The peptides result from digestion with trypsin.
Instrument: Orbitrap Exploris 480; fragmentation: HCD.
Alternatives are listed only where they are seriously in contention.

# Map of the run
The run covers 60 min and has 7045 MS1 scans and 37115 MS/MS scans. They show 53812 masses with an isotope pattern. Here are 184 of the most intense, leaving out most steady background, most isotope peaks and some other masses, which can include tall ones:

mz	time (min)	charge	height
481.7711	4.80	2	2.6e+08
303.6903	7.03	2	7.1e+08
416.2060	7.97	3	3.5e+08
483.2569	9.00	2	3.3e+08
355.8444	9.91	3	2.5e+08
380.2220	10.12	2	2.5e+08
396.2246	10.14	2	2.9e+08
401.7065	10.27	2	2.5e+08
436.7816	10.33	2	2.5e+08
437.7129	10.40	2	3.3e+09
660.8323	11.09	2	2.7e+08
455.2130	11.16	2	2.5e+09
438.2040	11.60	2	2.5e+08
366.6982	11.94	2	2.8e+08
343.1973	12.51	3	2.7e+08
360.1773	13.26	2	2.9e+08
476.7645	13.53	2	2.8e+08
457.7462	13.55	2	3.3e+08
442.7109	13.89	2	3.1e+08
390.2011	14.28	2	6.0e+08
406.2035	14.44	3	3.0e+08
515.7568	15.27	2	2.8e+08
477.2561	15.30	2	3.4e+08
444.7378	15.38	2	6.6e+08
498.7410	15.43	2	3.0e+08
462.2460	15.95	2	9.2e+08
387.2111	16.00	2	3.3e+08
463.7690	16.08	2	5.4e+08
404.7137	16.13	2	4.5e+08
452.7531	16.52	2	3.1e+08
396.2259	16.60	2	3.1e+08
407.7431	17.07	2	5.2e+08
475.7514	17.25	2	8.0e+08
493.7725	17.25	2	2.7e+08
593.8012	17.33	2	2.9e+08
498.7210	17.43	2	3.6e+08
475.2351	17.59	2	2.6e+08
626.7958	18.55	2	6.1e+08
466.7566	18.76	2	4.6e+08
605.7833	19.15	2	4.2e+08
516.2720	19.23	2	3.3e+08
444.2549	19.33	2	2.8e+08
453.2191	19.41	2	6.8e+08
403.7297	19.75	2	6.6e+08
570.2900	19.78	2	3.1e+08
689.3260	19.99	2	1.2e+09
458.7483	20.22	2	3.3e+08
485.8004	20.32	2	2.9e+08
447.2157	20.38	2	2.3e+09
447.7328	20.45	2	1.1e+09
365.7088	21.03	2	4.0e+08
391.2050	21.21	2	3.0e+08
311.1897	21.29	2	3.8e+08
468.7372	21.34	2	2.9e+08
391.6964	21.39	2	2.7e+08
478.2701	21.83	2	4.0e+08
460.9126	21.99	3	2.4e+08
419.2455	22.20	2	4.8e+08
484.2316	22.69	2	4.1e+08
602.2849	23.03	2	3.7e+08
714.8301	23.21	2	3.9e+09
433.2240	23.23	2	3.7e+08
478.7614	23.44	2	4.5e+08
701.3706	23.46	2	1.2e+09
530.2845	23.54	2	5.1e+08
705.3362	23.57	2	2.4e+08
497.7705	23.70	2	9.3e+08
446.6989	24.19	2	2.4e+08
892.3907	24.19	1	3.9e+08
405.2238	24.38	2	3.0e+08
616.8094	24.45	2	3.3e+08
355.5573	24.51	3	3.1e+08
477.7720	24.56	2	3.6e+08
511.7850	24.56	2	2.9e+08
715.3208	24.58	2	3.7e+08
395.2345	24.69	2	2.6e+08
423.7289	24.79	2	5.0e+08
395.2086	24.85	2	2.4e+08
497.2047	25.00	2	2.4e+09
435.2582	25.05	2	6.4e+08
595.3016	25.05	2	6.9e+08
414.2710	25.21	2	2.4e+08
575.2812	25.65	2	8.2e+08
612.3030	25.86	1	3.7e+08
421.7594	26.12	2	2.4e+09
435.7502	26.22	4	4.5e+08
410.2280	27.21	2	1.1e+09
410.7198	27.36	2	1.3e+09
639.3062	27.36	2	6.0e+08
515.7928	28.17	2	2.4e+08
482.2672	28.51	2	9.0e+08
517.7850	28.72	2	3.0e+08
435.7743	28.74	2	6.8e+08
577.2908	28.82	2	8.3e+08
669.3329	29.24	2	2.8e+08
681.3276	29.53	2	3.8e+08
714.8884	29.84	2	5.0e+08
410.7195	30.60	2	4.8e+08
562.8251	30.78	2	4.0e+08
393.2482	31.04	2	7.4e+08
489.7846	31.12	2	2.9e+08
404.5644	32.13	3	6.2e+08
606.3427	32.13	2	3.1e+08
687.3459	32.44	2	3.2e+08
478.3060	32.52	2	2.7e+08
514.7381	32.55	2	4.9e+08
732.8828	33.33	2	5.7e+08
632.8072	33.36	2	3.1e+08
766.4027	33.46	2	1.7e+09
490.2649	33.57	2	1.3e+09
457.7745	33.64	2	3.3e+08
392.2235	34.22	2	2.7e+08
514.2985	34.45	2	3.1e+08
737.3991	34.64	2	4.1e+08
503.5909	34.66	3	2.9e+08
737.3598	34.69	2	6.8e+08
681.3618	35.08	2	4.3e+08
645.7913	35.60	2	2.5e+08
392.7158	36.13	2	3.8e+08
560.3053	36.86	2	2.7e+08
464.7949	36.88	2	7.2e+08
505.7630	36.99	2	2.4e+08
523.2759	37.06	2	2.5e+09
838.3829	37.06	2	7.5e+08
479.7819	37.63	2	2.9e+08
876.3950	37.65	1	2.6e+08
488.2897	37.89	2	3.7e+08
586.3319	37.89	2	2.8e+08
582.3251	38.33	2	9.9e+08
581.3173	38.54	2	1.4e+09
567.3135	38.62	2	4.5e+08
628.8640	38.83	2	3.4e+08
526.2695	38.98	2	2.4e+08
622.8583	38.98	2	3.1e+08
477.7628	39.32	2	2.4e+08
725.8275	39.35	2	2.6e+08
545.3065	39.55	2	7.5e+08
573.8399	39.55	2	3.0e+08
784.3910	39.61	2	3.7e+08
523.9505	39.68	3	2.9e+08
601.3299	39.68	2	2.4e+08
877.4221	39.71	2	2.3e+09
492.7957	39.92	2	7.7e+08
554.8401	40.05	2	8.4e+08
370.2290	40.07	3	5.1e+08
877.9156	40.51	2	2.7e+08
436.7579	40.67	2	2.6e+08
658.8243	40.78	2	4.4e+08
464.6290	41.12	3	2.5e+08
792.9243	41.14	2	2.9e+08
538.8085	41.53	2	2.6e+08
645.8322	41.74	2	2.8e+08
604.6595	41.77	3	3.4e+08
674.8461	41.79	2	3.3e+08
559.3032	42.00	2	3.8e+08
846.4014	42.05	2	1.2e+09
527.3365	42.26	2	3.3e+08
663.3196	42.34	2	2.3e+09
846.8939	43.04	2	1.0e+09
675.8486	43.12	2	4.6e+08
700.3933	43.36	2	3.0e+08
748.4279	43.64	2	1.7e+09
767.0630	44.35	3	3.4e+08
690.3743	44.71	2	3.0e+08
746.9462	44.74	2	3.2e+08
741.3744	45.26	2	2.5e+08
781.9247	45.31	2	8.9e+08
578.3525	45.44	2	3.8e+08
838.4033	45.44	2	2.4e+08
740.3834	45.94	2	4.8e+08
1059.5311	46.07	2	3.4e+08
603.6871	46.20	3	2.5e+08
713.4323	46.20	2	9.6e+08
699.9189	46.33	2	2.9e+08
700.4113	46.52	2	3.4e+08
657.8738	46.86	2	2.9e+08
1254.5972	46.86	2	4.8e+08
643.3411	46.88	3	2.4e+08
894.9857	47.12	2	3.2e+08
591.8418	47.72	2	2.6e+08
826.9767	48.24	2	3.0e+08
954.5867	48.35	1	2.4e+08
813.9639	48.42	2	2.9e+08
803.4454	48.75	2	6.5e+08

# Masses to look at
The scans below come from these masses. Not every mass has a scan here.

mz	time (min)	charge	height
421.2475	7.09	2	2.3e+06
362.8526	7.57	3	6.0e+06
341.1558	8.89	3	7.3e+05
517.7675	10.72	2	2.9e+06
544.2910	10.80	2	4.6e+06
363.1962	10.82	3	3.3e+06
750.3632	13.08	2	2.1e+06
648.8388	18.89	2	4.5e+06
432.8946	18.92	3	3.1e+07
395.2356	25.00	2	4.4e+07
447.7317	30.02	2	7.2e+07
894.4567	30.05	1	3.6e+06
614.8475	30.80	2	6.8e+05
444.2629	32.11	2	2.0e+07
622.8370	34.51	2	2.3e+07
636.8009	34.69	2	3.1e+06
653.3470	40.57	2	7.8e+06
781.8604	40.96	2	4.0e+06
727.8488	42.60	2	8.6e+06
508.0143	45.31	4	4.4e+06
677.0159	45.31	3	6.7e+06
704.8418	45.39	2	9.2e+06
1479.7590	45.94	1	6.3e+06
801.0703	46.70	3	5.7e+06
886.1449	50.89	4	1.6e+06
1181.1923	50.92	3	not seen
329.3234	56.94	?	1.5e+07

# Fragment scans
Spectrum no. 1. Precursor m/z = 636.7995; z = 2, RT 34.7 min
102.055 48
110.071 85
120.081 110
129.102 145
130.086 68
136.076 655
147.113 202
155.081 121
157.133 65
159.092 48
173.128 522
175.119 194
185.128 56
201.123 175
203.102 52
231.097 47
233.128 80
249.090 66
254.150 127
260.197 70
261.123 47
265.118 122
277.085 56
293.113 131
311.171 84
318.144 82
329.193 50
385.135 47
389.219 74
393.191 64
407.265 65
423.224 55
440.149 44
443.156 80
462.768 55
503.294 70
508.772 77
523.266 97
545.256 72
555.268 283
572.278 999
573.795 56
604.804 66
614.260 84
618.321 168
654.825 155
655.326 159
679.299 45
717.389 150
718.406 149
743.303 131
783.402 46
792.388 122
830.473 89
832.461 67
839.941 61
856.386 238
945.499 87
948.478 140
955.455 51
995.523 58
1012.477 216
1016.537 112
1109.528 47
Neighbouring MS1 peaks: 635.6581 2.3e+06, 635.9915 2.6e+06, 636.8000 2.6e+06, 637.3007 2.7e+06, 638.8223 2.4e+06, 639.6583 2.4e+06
Fragment annotation: 102.055 imm(E), 136.076 imm(Y), 175.119 y1, 233.128 a2, 254.150 int(PGV), 261.123 b2, 318.144 b3, 440.149 int(EYM[+15.9949]), 523.266 y9-CH4SO 2+, 555.268 y9 2+, 604.804 p-CH4SO 2+, 614.260 y4, 743.303 y5, 792.388 y6-CH4SO, 856.386 y6, 948.478 y8-CH4SO, 955.455 y7, 1012.477 y8, 1109.528 y9
Leading candidate: YPGVLEYM[+15.9949]ER
Confidence: confident, 99%
Not ruled out: none

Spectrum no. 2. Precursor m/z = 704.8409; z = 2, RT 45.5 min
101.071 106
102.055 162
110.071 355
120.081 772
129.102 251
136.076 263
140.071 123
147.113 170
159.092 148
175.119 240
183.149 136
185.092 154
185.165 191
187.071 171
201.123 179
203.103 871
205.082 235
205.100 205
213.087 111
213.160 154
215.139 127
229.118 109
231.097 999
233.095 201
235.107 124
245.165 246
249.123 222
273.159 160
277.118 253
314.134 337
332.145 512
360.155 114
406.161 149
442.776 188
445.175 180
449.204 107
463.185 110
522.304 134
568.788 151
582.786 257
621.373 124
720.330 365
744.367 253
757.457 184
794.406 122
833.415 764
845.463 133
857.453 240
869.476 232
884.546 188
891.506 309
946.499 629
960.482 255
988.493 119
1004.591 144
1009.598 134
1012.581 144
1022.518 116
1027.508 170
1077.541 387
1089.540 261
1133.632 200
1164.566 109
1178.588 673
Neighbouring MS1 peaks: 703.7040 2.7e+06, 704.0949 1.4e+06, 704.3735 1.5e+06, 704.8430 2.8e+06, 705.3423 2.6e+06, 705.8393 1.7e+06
Fragment annotation: 102.055 imm(E), 120.081 imm(F), 187.071 y2-H2O, 203.103 a2, 205.082 y2, 205.100 int(TM-CO), 213.087 b2-H2O, 231.097 b2, 233.095 int(TM), 314.134 b3-H2O, 332.145 b3, 360.155 int(DPF), 445.175 b4-H2O, 449.204 y4, 463.185 b4, 720.330 y6, 833.415 y7, 946.499 y8, 960.482 b8, 1077.541 y9, 1178.588 y10
Leading candidate: TETMILRDPFDA
Confidence: confident, 99%
Not ruled out: none

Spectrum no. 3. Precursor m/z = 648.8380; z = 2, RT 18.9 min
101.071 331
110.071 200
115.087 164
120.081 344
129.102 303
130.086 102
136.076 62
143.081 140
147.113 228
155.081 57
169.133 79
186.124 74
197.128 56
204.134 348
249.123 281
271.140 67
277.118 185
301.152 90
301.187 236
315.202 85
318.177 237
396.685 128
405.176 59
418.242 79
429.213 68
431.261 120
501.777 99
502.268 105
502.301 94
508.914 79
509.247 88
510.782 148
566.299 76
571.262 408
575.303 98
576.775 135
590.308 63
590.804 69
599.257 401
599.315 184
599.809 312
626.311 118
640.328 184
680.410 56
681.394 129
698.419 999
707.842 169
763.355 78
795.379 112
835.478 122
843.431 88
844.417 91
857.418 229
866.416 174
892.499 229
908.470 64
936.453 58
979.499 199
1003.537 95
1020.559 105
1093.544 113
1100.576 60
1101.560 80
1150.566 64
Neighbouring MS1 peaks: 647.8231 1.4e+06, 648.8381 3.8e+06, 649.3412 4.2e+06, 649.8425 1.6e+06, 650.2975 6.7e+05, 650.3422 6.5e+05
Fragment annotation: 101.071 imm(Q), 110.071 imm(H), 120.081 imm(F), 129.102 y1-H2O, 130.086 y1-NH3, 147.113 y1, 169.133 int(PV-CO), 186.124 y2-H2O, 197.128 int(PV), 204.134 y2, 249.123 a2, 277.118 b2, 301.152 y3-NH3, 301.187 y6 2+, 318.177 y3, 405.176 b3, 418.242 y8 2+, 431.261 y4, 502.268 y10-NH3 2+, 502.301 y5, 510.782 y10 2+, 566.299 y11-H2O 2+, 571.262 a5, 575.303 y11 2+, 599.257 b5, 640.328 p-NH3 2+, 681.394 y7-NH3, 698.419 y7, 795.379 b7, 835.478 y8, 866.416 b8, 892.499 y9, 979.499 b9, 1003.537 y10-NH3, 1020.559 y10, 1093.544 b10, 1150.566 b11
Leading candidate: FEQGHPVALNGK
Confidence: confident, 99%
Not ruled out: none

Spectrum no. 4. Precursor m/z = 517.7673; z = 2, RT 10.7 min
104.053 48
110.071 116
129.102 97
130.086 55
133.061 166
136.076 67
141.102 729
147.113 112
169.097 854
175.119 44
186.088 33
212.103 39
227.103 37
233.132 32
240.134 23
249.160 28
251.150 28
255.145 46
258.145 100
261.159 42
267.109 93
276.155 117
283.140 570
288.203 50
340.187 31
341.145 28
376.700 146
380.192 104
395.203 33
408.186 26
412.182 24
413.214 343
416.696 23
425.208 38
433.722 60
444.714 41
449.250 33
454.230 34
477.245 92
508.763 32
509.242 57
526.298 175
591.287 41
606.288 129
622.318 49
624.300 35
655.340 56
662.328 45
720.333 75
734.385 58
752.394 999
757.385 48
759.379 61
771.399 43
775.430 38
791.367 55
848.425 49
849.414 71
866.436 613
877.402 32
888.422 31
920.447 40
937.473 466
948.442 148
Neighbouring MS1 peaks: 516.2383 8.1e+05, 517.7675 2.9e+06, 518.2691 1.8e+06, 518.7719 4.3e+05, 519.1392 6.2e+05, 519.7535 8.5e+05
Fragment annotation: 110.071 imm(H), 129.102 y1-H2O, 130.086 y1-NH3, 147.113 y1, 258.145 y2-H2O, 276.155 y2, 380.192 b6 2+, 395.203 y3-H2O, 413.214 y3, 444.714 b7 2+, 508.763 p-H2O 2+, 526.298 y4, 622.318 b5, 759.379 b6, 888.422 b7
Leading candidate: LEEHLHEK
Confidence: tentative, 55%
Not ruled out: another sequence or form (tentative, 45%)

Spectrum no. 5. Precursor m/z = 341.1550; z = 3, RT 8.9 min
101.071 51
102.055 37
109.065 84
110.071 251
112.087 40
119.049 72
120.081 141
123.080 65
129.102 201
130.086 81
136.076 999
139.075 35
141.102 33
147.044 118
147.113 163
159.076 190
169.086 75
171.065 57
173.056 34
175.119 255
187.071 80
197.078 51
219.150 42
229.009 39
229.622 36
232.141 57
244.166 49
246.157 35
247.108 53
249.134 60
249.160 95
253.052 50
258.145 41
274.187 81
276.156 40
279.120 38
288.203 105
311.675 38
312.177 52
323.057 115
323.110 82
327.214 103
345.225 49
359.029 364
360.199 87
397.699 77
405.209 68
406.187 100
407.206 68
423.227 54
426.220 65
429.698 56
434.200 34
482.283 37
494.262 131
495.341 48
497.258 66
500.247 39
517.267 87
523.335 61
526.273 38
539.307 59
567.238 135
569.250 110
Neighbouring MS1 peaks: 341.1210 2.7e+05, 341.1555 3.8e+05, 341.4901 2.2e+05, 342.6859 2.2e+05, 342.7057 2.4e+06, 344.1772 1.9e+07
Fragment annotation: 110.071 imm(H), 112.087 imm(R-NH3), 136.076 imm(Y), 175.119 y1, 312.177 y2, 397.699 y7-CH4SO 2+, 426.220 y3, 429.698 y7 2+, 539.307 y4
Leading candidate: YGDM[+15.9949]INHR
Confidence: confident, 98%
Not ruled out: none
Looks chimeric with: RGLPVHGQR (3+), giving 327.214 b3, 360.199 y3, 497.258 y4, 523.335 b5

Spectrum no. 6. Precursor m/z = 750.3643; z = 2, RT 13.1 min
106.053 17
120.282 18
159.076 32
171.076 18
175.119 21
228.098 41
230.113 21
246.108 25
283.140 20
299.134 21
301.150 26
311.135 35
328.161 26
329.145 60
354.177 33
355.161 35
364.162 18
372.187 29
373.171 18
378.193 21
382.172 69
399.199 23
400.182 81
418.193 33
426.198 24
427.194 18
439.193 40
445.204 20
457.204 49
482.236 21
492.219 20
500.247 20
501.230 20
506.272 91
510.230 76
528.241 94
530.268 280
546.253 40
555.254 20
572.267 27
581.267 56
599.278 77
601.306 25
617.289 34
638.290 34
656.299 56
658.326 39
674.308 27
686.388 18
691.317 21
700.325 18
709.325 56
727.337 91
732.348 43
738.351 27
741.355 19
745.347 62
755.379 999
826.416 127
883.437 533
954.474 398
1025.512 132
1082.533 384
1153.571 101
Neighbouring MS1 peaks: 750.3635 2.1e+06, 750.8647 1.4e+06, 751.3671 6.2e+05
Fragment annotation: 159.076 b2, 175.119 y1, 228.098 b3-H2O, 230.113 int(TAG), 246.108 b3, 283.140 int(GAPG), 299.134 int(PGSG), 301.150 int(TAGA), 329.145 b4-H2O, 378.193 y9 2+, 400.182 b5-H2O, 418.193 b5, 457.204 b6-H2O, 528.241 b7-H2O, 530.268 y6, 546.253 b7, 599.278 b8-H2O, 601.306 y7, 617.289 b8, 656.299 b9-H2O, 658.326 y8, 674.308 b9, 727.337 b10-H2O, 738.351 y9-NH3, 741.355 p-H2O 2+, 745.347 b10, 755.379 y9, 826.416 y10, 883.437 y11, 954.474 y12, 1025.512 y13, 1082.533 y14, 1153.571 y15
Leading candidate: TGSTAGAAGAPGAPGSGGR
Confidence: confident, 99%
Not ruled out: none

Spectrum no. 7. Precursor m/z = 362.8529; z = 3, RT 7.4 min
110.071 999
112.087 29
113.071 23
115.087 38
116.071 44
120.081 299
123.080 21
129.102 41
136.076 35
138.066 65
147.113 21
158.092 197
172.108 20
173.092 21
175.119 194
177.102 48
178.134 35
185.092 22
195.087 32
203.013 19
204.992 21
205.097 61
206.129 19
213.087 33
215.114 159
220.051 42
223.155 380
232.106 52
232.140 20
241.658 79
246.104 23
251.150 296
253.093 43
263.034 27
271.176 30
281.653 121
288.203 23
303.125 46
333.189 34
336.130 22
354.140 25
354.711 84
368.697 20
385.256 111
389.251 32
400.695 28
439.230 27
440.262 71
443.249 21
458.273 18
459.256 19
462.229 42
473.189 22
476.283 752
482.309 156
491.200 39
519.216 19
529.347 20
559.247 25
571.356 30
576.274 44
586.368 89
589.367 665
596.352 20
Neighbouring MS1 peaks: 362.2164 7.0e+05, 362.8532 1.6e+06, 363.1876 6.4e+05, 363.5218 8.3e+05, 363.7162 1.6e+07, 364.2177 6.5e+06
Fragment annotation: 110.071 imm(H), 112.087 imm(R-NH3), 158.092 y1-NH3, 175.119 y1, 241.658 y4 2+, 246.104 b4 2+, 253.093 b2, 271.176 y2-NH3, 288.203 y2, 303.125 b5 2+, 336.130 b3-H2O, 354.140 b3, 385.256 y3, 473.189 b4-H2O, 482.309 y4, 491.200 b4, 596.352 y5
Leading candidate: DHTHNPPIR
Confidence: confident, 99%
Not ruled out: none

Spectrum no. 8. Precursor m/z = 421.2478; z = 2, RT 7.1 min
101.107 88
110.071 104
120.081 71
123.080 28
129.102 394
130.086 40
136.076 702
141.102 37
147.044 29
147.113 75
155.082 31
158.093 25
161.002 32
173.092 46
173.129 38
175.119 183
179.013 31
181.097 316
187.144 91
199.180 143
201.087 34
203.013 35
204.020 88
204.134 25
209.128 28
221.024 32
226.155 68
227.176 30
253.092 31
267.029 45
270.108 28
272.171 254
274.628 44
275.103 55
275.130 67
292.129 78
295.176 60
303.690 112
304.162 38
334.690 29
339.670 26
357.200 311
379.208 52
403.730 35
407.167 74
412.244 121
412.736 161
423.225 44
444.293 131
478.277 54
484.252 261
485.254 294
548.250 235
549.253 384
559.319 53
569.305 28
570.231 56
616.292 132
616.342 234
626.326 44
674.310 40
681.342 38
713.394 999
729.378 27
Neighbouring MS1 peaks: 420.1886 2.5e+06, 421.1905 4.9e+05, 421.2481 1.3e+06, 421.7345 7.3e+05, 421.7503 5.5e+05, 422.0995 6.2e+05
Fragment annotation: 101.107 a1, 158.093 y1-NH3, 175.119 y1, 209.128 b2-NH3, 226.155 b2, 270.108 int(PGD), 357.200 y7 2+, 412.244 p-H2O 2+, 412.736 p-NH3 2+, 444.293 y4, 559.319 y5, 616.342 y6, 713.394 y7
Leading candidate: KPGDAVVR
Confidence: confident, 99%
Not ruled out: none

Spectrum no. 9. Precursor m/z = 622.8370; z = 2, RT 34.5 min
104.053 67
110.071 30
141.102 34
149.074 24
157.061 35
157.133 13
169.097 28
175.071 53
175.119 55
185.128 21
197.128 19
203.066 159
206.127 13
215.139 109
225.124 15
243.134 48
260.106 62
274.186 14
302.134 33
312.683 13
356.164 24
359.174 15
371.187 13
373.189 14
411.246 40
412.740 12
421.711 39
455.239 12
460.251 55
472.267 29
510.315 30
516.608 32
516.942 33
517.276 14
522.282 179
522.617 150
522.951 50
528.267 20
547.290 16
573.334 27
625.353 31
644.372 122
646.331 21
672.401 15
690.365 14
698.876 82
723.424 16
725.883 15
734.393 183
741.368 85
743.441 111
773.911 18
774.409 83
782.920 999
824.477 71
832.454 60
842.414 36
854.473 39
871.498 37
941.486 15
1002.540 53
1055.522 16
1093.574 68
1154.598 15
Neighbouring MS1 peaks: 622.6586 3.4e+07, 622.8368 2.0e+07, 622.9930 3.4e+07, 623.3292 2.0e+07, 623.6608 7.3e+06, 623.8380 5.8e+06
Fragment annotation: 104.053 imm(M), 215.139 a2, 225.124 b2-H2O, 243.134 b2, 356.164 b3-H2O, 460.251 y4, 573.334 y5, 644.372 y6, 743.441 y7, 854.473 y8-NH3, 871.498 y8, 1002.540 y9
Leading candidate: EIMQVALNQAK
Confidence: confident, 99%
Not ruled out: none

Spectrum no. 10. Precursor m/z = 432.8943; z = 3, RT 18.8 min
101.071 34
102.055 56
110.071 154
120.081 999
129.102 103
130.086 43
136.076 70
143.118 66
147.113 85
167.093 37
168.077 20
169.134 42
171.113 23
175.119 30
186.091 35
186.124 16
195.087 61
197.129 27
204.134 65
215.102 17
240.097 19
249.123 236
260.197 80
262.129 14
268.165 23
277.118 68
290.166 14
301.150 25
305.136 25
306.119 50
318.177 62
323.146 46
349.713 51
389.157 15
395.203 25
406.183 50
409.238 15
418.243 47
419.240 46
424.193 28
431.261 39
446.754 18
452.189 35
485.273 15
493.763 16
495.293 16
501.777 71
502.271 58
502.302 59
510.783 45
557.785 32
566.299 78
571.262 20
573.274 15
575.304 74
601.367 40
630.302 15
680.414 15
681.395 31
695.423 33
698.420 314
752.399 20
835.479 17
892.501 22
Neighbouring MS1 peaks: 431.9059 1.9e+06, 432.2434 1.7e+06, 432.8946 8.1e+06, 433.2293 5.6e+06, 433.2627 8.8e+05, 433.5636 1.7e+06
The same neutral mass as scan 3, at another charge and at about the same time. Shared peaks include that scan's y4, y5, y7, y8, y8 2+, y9, y10 2+ and y11 2+.
Fragment annotation: 101.071 imm(Q), 102.055 imm(E), 110.071 imm(H), 120.081 imm(F), 129.102 y1-H2O, 130.086 y1-NH3, 143.118 int(VA-CO), 147.113 y1, 167.093 int(GH-CO), 169.134 int(PV-CO), 171.113 int(VA), 186.124 y2-H2O, 195.087 int(GH), 197.129 int(PV), 204.134 y2, 249.123 a2, 268.165 int(PVA), 277.118 b2, 301.150 y3-NH3, 318.177 y3, 323.146 int(QGH), 349.713 y7 2+, 418.243 y8 2+, 431.261 y4, 446.754 y9 2+, 452.189 int(EQGH), 485.273 y5-NH3, 495.293 int(PVALN), 502.271 y10-NH3 2+, 502.302 y5, 510.783 y10 2+, 566.299 y11-H2O 2+, 575.304 y11 2+, 601.367 y6, 681.395 y7-NH3, 698.420 y7, 835.479 y8, 892.501 y9
Leading candidate: FEQGHPVALNGK
Confidence: confident, 99%
Not ruled out: none

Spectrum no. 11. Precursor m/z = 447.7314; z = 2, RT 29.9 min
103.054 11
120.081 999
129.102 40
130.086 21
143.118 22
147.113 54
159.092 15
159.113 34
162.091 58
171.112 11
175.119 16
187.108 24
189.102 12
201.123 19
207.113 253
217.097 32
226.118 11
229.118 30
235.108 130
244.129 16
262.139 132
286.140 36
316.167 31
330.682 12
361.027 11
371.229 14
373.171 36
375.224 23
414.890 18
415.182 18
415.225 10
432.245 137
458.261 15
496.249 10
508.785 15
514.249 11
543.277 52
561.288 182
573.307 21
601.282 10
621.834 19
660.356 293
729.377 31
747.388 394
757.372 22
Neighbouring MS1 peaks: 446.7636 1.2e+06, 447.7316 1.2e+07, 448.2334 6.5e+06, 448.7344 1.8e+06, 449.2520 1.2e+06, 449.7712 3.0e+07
Fragment annotation: 120.081 imm(F), 129.102 y1-H2O, 130.086 y1-NH3, 143.118 int(GI-CO), 147.113 y1, 159.113 int(SV-CO), 171.112 int(GI), 187.108 int(SV), 201.123 int(VE-CO), 207.113 a2, 217.097 b2-H2O, 229.118 int(VE), 235.108 b2, 244.129 y2-H2O, 262.139 y2, 286.140 int(VEG), 316.167 b3-H2O, 330.682 y6 2+, 373.171 int(SVEG), 375.224 y3, 415.182 int(EGID), 432.245 y4, 543.277 y5-H2O, 561.288 y5, 660.356 y6, 729.377 y7-H2O, 747.388 y7
Leading candidate: FSVEGIDK
Confidence: confident, 99%
Not ruled out: none

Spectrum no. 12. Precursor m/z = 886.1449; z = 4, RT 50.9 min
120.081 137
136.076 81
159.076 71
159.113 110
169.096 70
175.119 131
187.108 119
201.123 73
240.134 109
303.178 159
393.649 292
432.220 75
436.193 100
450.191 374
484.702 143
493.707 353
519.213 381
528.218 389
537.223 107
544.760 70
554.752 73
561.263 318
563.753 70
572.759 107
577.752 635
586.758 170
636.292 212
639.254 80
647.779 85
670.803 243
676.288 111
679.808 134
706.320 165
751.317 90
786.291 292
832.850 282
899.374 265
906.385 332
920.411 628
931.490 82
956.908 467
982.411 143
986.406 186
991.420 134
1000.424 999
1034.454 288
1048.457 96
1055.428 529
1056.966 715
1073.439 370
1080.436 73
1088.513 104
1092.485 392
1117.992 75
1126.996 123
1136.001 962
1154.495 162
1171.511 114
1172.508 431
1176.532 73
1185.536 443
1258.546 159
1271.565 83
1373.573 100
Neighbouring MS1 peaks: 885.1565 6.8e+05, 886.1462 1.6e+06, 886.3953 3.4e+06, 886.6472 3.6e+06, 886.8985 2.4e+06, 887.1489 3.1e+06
Fragment annotation: 120.081 imm(F), 136.076 imm(Y), 159.076 a2, 159.113 int(SV-CO), 169.096 int(SV-H2O), 175.119 y1, 187.108 int(SV), 201.123 int(LS), 303.178 y2, 393.649 b7 2+, 432.220 y3, 436.193 int(SHNP), 450.191 b8 2+, 484.702 b9-H2O 2+, 493.707 b9 2+, 528.218 b10-H2O 2+, 537.223 b10 2+, 561.263 y4, 577.752 b11-H2O 2+, 586.758 b11 2+, 636.292 b12 2+, 639.254 b6, 670.803 b13-H2O 2+, 676.288 y5, 679.808 b13 2+, 706.320 b14-H2O 2+, 751.317 y12 2+, 786.291 b7, 832.850 y13 2+, 899.374 b8, 906.385 y14 2+, 920.411 y7, 956.908 y15 2+, 986.406 b9, 991.420 y16-H2O 2+, 1000.424 y16 2+, 1034.454 y8, 1048.457 y17-NH3 2+, 1055.428 b10-H2O, 1056.966 y17 2+, 1073.439 b10, 1092.485 y18 2+, 1126.996 y19-H2O 2+, 1136.001 y19 2+, 1154.495 b11-H2O, 1171.511 y9, 1172.508 b11, 1176.532 y20-H2O 2+, 1185.536 y20 2+, 1258.546 y10, 1271.565 b12, 1373.573 y11
Leading candidate: DAHPM[+15.9949]AM[+15.9949]LSSVVSALSTFYQDSHNPFDEEQR
Confidence: confident, 99%
Not ruled out: none

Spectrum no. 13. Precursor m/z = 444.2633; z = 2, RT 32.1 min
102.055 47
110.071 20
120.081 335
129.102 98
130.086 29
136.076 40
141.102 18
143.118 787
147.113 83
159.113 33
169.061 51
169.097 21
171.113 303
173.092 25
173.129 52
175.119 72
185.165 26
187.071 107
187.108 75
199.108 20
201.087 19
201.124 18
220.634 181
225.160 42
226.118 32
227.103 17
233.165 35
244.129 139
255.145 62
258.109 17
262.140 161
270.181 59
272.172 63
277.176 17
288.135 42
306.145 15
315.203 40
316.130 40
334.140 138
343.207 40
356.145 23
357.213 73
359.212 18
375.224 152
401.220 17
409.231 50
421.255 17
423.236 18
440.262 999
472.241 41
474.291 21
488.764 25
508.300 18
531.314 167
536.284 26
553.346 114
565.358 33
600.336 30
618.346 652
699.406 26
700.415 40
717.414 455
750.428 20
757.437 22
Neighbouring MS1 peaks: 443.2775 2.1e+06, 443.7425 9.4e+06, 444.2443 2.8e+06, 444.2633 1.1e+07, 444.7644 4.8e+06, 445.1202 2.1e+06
Fragment annotation: 129.102 y1-H2O, 130.086 y1-NH3, 143.118 a2, 147.113 y1, 159.113 int(VS-CO), 169.097 int(VS-H2O), 171.113 b2, 187.108 int(VS), 244.129 y2-H2O, 262.140 y2, 270.181 b3, 357.213 b4, 359.212 y7 2+, 375.224 y3, 474.291 y4, 531.314 y5, 600.336 y6-H2O, 618.346 y6, 699.406 y7-H2O, 717.414 y7
Leading candidate: GLVSGVLDK
Confidence: confident, 99%
Not ruled out: none
Looks chimeric with: EGFLPAPR (2+), giving 175.119 y1, 187.071 b2, 272.172 y2, 334.140 b3, 343.207 y3, 440.262 y4, 553.346 y5, 700.415 y6, 757.437 y7

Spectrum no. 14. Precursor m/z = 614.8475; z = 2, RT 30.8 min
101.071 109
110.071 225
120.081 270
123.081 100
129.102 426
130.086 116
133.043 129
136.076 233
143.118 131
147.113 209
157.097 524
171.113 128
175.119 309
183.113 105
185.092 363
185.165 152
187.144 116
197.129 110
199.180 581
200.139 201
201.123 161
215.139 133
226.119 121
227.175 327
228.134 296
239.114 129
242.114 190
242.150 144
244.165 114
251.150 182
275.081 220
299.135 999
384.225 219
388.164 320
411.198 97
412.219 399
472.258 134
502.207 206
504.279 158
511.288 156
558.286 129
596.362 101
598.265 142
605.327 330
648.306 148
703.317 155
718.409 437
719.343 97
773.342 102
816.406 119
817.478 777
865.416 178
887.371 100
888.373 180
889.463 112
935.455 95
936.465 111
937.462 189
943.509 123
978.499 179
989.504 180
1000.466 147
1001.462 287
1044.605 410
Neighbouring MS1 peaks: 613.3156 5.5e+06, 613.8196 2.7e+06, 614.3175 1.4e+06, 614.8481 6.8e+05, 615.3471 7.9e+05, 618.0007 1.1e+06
Fragment annotation: 129.102 y1-H2O, 130.086 y1-NH3, 147.113 y1, 157.097 a2, 185.092 b2, 200.139 y2-H2O, 201.123 y2-NH3, 228.134 int(GGI), 242.114 b3, 299.135 b4, 384.225 a5, 412.219 b5, 504.279 y6, 511.288 b6, 605.327 y7, 718.409 y8, 817.478 y9, 1044.605 y12
Leading candidate: [+26.0157]-SAGGIVLTGSAAAK
Confidence: fairly confident, 85%
Not ruled out: another sequence or form (doubtful, 15%)

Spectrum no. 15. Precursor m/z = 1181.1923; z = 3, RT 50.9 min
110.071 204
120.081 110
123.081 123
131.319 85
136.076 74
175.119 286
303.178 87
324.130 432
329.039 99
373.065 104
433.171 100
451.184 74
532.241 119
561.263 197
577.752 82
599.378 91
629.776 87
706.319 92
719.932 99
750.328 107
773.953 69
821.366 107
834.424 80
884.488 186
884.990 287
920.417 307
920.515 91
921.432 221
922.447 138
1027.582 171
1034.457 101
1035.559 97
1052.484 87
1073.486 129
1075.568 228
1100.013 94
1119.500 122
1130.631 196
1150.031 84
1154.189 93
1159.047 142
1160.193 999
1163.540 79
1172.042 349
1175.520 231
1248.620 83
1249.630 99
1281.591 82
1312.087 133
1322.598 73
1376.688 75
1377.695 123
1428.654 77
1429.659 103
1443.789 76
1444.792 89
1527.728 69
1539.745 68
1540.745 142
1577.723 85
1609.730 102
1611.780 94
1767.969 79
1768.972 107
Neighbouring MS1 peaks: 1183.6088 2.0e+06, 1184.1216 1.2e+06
Same neutral mass as scan 12, in a different charge state and at about the same time. Shared peaks include scan 12's y1, y2, y4, y7 and y8.
Fragment annotation: 110.071 imm(H), 120.081 imm(F), 136.076 imm(Y), 175.119 y1, 303.178 y2, 324.130 b3, 561.263 y4, 577.752 b11-H2O 2+, 629.776 y10 2+, 706.319 b14-H2O 2+, 920.417 y7, 1034.457 y8, 1073.486 y28 3+, 1175.520 p-NH3 3+, 1429.659 b14, 1577.723 y28-CH4SO 2+, 1609.730 y28 2+
Leading candidate: DAHPM[+15.9949]AM[+15.9949]LSSVVSALSTFYQDSHNPFDEEQR
Confidence: fairly confident, 90%
Not ruled out: none

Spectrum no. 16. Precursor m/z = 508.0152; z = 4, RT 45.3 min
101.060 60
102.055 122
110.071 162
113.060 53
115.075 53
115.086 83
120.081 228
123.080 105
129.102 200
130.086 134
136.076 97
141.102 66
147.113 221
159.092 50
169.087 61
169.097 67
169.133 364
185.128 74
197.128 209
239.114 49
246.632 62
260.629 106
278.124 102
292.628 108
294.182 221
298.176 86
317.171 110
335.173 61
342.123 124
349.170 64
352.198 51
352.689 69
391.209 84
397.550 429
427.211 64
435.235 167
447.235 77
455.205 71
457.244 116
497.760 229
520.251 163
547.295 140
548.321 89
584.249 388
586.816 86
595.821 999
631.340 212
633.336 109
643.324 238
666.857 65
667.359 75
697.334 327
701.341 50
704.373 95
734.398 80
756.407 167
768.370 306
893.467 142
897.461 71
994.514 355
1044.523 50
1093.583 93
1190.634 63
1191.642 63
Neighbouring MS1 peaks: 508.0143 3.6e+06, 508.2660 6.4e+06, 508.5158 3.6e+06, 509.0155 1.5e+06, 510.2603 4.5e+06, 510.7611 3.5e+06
Fragment annotation: 102.055 imm(E), 110.071 imm(H), 120.081 imm(F), 129.102 y1-H2O, 130.086 y1-NH3, 136.076 imm(Y), 141.102 int(AP-CO), 147.113 y1, 159.092 imm(W), 169.097 int(AP), 169.133 int(PV-CO), 185.128 int(LA), 197.128 int(PV), 239.114 int(TH), 278.124 b3-CH4SO, 292.628 b5 2+, 294.182 y2, 298.176 int(PVT), 342.123 b3, 349.170 b6 2+, 352.198 int(THI), 391.209 b4-CH4SO, 397.550 y9 3+, 427.211 a4, 435.235 int(PVTH), 447.235 y6 2+, 455.205 b4, 457.244 y3, 497.760 y7 2+, 520.251 b5-CH4SO, 547.295 y8 2+, 548.321 int(PVTHI), 584.249 b5, 586.816 y9-H2O 2+, 595.821 y9 2+, 631.340 y10 2+, 633.336 b6-CH4SO, 643.324 y4, 666.857 y11 2+, 667.359 y11 2+ iso1, 697.334 b6, 704.373 b7-CH4SO, 734.398 int(PVTHIW), 756.407 y5, 768.370 b7, 893.467 y6, 994.514 y7, 1093.583 y8, 1190.634 y9, 1191.642 y9 iso1
Leading candidate: M[+15.9949]GHIELAAPVTHIWYFK
Confidence: confident, 99%
Not ruled out: none

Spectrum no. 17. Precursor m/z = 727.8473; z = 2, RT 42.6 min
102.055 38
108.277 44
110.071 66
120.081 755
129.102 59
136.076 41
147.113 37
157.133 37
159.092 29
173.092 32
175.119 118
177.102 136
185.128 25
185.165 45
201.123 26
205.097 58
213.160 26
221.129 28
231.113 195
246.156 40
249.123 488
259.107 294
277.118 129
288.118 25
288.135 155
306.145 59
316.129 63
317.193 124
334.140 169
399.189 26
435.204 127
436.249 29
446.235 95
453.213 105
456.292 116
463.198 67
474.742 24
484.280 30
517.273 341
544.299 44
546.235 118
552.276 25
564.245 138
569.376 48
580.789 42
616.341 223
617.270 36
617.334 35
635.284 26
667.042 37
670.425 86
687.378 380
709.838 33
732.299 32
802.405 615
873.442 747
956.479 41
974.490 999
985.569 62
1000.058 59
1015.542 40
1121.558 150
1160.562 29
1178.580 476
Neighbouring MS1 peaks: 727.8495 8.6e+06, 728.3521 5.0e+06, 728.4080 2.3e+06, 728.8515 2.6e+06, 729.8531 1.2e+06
Fragment annotation: 102.055 a1, 120.081 imm(F), 173.092 int(TA), 175.119 y1, 177.102 int(FG-CO), 205.097 int(FG), 246.156 y2, 249.123 a2, 259.107 b2-H2O, 277.118 b2, 288.118 int(TAD), 306.145 a3, 316.129 b3-H2O, 317.193 y3, 334.140 b3, 446.235 y4, 453.213 int(FGFT), 463.198 b4-H2O, 517.273 y5, 552.276 y11-H2O 2+, 564.245 b5-H2O, 580.789 y12-H2O 2+, 616.341 y6, 635.284 b6-H2O, 687.378 y7, 802.405 y8, 873.442 y9, 956.479 y10-H2O, 974.490 y10, 1121.558 y11, 1160.562 y12-H2O, 1178.580 y12
Leading candidate: EFGFTADAVAEAAR
Confidence: confident, 99%
Not ruled out: none

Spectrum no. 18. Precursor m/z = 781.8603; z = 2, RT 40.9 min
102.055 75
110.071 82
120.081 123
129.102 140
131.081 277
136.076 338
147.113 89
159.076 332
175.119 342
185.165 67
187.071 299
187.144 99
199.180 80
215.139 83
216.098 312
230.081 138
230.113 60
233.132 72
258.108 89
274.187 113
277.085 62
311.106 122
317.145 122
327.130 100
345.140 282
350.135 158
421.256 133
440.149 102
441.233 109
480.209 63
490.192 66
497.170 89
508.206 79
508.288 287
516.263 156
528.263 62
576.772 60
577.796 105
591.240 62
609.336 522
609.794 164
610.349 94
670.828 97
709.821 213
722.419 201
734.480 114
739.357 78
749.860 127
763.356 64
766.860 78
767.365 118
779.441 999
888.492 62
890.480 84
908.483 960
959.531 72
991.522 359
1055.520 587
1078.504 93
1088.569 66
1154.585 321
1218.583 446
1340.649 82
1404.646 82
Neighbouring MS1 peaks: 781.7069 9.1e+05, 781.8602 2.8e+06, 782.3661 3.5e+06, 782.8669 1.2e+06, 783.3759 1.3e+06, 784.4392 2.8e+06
Fragment annotation: 102.055 imm(E), 120.081 imm(F), 131.081 a2, 136.076 imm(Y), 159.076 b2, 175.119 y1, 187.071 int(GE), 187.144 int(LT-CO), 215.139 int(LT), 216.098 b3, 258.108 int(AGE), 274.187 y2, 277.085 int(M[+15.9949]E), 311.106 int(YM[+15.9949]), 317.145 a4, 327.130 b4-H2O, 345.140 b4, 350.135 int(GEY), 421.256 y3, 440.149 int(EYM[+15.9949]), 480.209 a5, 490.192 b5-H2O, 497.170 int(GEYM[+15.9949]), 508.206 b5, 508.288 y4, 528.263 y9 2+, 577.796 y10-CH4SO 2+, 591.240 b6-CH4SO, 609.336 y5, 609.794 y10 2+, 722.419 y6, 749.860 p-CH4SO 2+, 779.441 y7, 890.480 y8-H2O, 908.483 y8, 991.522 y9-CH4SO, 1055.520 y9, 1154.585 y10-CH4SO, 1218.583 y10, 1340.649 y12-CH4SO, 1404.646 y12
Leading candidate: SAGEYM[+15.9949]EGLTSFVR
Confidence: confident, 99%
Not ruled out: none

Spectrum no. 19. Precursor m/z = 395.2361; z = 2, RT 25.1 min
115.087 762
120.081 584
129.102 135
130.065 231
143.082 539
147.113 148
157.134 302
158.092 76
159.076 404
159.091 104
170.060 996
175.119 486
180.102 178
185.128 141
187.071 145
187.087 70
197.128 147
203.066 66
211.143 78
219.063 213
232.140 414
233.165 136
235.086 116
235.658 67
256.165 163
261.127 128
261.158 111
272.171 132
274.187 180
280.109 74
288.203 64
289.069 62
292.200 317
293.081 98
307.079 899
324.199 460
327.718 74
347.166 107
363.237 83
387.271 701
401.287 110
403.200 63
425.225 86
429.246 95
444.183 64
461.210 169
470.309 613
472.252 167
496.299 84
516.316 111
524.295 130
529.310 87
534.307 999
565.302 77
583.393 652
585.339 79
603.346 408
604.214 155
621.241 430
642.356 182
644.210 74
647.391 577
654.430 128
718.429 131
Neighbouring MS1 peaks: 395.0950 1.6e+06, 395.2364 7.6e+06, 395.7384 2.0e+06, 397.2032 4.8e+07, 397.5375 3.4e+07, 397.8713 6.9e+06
Fragment annotation: 115.087 a2, 143.082 b2, 158.092 y1-NH3, 175.119 y1, 256.165 b3, 274.187 y2, 292.200 y5-CH4SO 2+, 324.199 y5 2+, 363.237 p-CH4SO 2+, 387.271 y3, 403.200 b4, 470.309 y4-CH4SO, 534.307 y4, 583.393 y5-CH4SO, 647.391 y5, 654.430 y6-CH4SO, 718.429 y6
Leading candidate: AALM[+15.9949]IVR
Confidence: confident, 98%
Not ruled out: none

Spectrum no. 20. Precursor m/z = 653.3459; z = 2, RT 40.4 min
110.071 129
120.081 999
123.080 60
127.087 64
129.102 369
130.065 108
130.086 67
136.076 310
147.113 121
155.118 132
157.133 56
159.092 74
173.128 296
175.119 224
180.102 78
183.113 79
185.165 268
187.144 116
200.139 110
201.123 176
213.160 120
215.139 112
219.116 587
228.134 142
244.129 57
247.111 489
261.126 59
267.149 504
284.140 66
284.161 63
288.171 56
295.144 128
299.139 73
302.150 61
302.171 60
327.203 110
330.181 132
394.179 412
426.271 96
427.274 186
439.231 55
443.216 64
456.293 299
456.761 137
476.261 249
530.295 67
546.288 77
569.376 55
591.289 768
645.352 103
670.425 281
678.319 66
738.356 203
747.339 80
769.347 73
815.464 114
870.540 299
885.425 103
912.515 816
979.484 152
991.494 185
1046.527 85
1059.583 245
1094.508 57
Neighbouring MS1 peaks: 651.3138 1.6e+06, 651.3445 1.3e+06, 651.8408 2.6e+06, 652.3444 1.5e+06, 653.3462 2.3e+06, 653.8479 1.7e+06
Fragment annotation: 120.081 imm(F), 129.102 y1-H2O, 130.086 y1-NH3, 147.113 y1, 183.113 b2-CH4SO, 200.139 y2-H2O, 201.123 y2-NH3, 219.116 a2, 247.111 b2, 302.150 int(FPG), 330.181 b3-CH4SO, 394.179 b3, 456.761 y9 2+, 530.295 y10 2+, 546.288 y5, 645.352 y6, 815.464 y8, 912.515 y9, 1059.583 y10
Leading candidate: M[+15.9949]VFPGLVEQAAK
Confidence: confident, 99%
Not ruled out: none

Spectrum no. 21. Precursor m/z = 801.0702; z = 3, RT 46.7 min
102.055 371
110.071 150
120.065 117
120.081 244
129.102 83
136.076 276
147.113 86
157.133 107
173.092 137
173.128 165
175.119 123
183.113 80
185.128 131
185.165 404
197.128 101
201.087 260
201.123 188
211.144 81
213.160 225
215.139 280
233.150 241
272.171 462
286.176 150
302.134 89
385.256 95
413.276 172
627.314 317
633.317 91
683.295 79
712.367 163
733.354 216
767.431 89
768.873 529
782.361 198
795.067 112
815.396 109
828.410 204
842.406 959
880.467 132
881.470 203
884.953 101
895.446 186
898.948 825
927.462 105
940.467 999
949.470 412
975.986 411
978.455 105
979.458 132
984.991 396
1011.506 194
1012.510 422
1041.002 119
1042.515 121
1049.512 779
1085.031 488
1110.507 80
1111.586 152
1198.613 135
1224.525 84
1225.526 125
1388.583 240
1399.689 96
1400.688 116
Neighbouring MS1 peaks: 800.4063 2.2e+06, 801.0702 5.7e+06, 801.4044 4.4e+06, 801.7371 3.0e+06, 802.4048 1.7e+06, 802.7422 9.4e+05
Fragment annotation: 102.055 y1-H2O, 110.071 imm(H), 120.065 y1, 120.081 imm(F), 157.133 int(AL-CO), 173.092 int(TA), 173.128 a2, 183.113 b2-H2O, 185.128 int(AL), 185.165 int(VL-CO), 201.087 int(AE), 201.123 b2, 213.160 int(VL), 215.139 y2-H2O, 233.150 y2, 286.176 y3-H2O, 302.134 int(TAE), 683.295 b6, 733.354 b13 2+, 768.873 b14 2+, 782.361 b7, 795.067 p-H2O 3+, 842.406 b15 2+, 895.446 b8, 898.948 b16 2+, 940.467 b17-H2O 2+, 949.470 b17 2+, 975.986 b18-H2O 2+, 984.991 b18 2+, 1041.002 b19-NH3 2+, 1042.515 b9, 1049.512 b19 2+, 1085.031 b20 2+
Leading candidate: LSAC[+57.0215]HNVLFTGHQAFLTAEALT
Confidence: confident, 99%
Not ruled out: none

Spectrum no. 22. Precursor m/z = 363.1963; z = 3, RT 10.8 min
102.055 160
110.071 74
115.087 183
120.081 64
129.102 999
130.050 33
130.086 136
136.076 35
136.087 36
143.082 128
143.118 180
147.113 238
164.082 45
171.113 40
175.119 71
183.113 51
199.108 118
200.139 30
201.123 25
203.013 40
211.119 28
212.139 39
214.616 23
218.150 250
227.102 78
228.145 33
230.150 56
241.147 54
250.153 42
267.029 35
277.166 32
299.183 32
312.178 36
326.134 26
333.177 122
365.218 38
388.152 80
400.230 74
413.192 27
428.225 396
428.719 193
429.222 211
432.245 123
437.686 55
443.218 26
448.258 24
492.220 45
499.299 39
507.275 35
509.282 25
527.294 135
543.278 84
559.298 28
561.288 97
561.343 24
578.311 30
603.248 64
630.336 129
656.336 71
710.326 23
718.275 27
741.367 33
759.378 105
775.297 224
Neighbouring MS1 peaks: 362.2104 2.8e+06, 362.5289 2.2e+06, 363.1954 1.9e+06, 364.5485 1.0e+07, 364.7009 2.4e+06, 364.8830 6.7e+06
Fragment annotation: 102.055 imm(E), 129.102 y1-H2O, 130.086 y1-NH3, 147.113 y1, 200.139 y2-H2O, 201.123 y2-NH3, 211.119 b2-NH3, 214.616 b4 2+, 218.150 y2, 228.145 b2, 299.183 b3, 333.177 y3, 400.230 a4, 428.225 b4, 432.245 y4, 499.299 a5, 509.282 b5-H2O, 527.294 b5, 543.278 y5-H2O, 561.288 y5, 656.336 b6
Leading candidate: ARAEVEVDAK
Confidence: confident, 99%
Not ruled out: none

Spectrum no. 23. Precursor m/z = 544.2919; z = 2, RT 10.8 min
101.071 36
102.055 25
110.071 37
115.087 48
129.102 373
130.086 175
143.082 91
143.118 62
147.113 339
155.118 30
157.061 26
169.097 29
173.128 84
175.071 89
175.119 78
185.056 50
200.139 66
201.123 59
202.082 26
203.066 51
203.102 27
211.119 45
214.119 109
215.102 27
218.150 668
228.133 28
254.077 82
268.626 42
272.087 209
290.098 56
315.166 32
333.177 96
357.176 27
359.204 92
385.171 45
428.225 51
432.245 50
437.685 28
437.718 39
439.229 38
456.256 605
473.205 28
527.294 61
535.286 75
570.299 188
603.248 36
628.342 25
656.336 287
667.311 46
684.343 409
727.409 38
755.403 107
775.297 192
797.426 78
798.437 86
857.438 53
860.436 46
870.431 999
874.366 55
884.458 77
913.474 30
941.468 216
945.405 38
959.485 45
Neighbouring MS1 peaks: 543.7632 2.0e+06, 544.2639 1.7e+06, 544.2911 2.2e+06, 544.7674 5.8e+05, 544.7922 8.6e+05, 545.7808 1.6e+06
Same neutral mass as scan 22, in a different charge state and at about the same time. The peaks in common include scan 22's b4, b5, b6, y1, y2, y3 and y4.
Fragment annotation: 102.055 imm(E), 129.102 y1-H2O, 130.086 y1-NH3, 147.113 y1, 200.139 y2-H2O, 201.123 y2-NH3, 211.119 b2-NH3, 215.102 int(VD), 218.150 y2, 315.166 y3-H2O, 333.177 y3, 428.225 b4, 432.245 y4, 456.256 int(RAEV), 527.294 b5, 535.286 p-H2O 2+, 628.342 a6, 656.336 b6, 727.409 a7, 755.403 b7, 860.436 y8, 870.431 b8, 913.474 a9, 941.468 b9
Leading candidate: ARAEVEVDAK
Confidence: confident, 99%
Not ruled out: none

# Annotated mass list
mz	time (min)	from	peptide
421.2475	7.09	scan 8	KPGDAVVR
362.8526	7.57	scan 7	DHTHNPPIR
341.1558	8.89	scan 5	YGDM[+15.9949]INHR
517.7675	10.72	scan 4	LEEHLHEK (uncertain)
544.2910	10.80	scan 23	ARAEVEVDAK
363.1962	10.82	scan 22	ARAEVEVDAK
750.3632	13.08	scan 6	TGSTAGAAGAPGAPGSGGR
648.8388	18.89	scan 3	FEQGHPVALNGK
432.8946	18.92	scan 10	FEQGHPVALNGK
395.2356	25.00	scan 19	AALM[+15.9949]IVR
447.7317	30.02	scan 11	FSVEGIDK
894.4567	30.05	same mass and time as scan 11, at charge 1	FSVEGIDK
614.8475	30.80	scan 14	[+26.0157]-SAGGIVLTGSAAAK
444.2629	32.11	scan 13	GLVSGVLDK
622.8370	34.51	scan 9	EIMQVALNQAK
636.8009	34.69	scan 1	YPGVLEYM[+15.9949]ER
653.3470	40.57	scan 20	M[+15.9949]VFPGLVEQAAK
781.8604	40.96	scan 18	SAGEYM[+15.9949]EGLTSFVR
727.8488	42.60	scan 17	EFGFTADAVAEAAR
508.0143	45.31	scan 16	M[+15.9949]GHIELAAPVTHIWYFK
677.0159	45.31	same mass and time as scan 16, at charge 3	M[+15.9949]GHIELAAPVTHIWYFK
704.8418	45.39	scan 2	TETMILRDPFDA
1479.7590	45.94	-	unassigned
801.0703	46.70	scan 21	LSAC[+57.0215]HNVLFTGHQAFLTAEALT
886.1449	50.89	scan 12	DAHPM[+15.9949]AM[+15.9949]LSSVVSALSTFYQDSHNPFDEEQR
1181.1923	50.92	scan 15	DAHPM[+15.9949]AM[+15.9949]LSSVVSALSTFYQDSHNPFDEEQR
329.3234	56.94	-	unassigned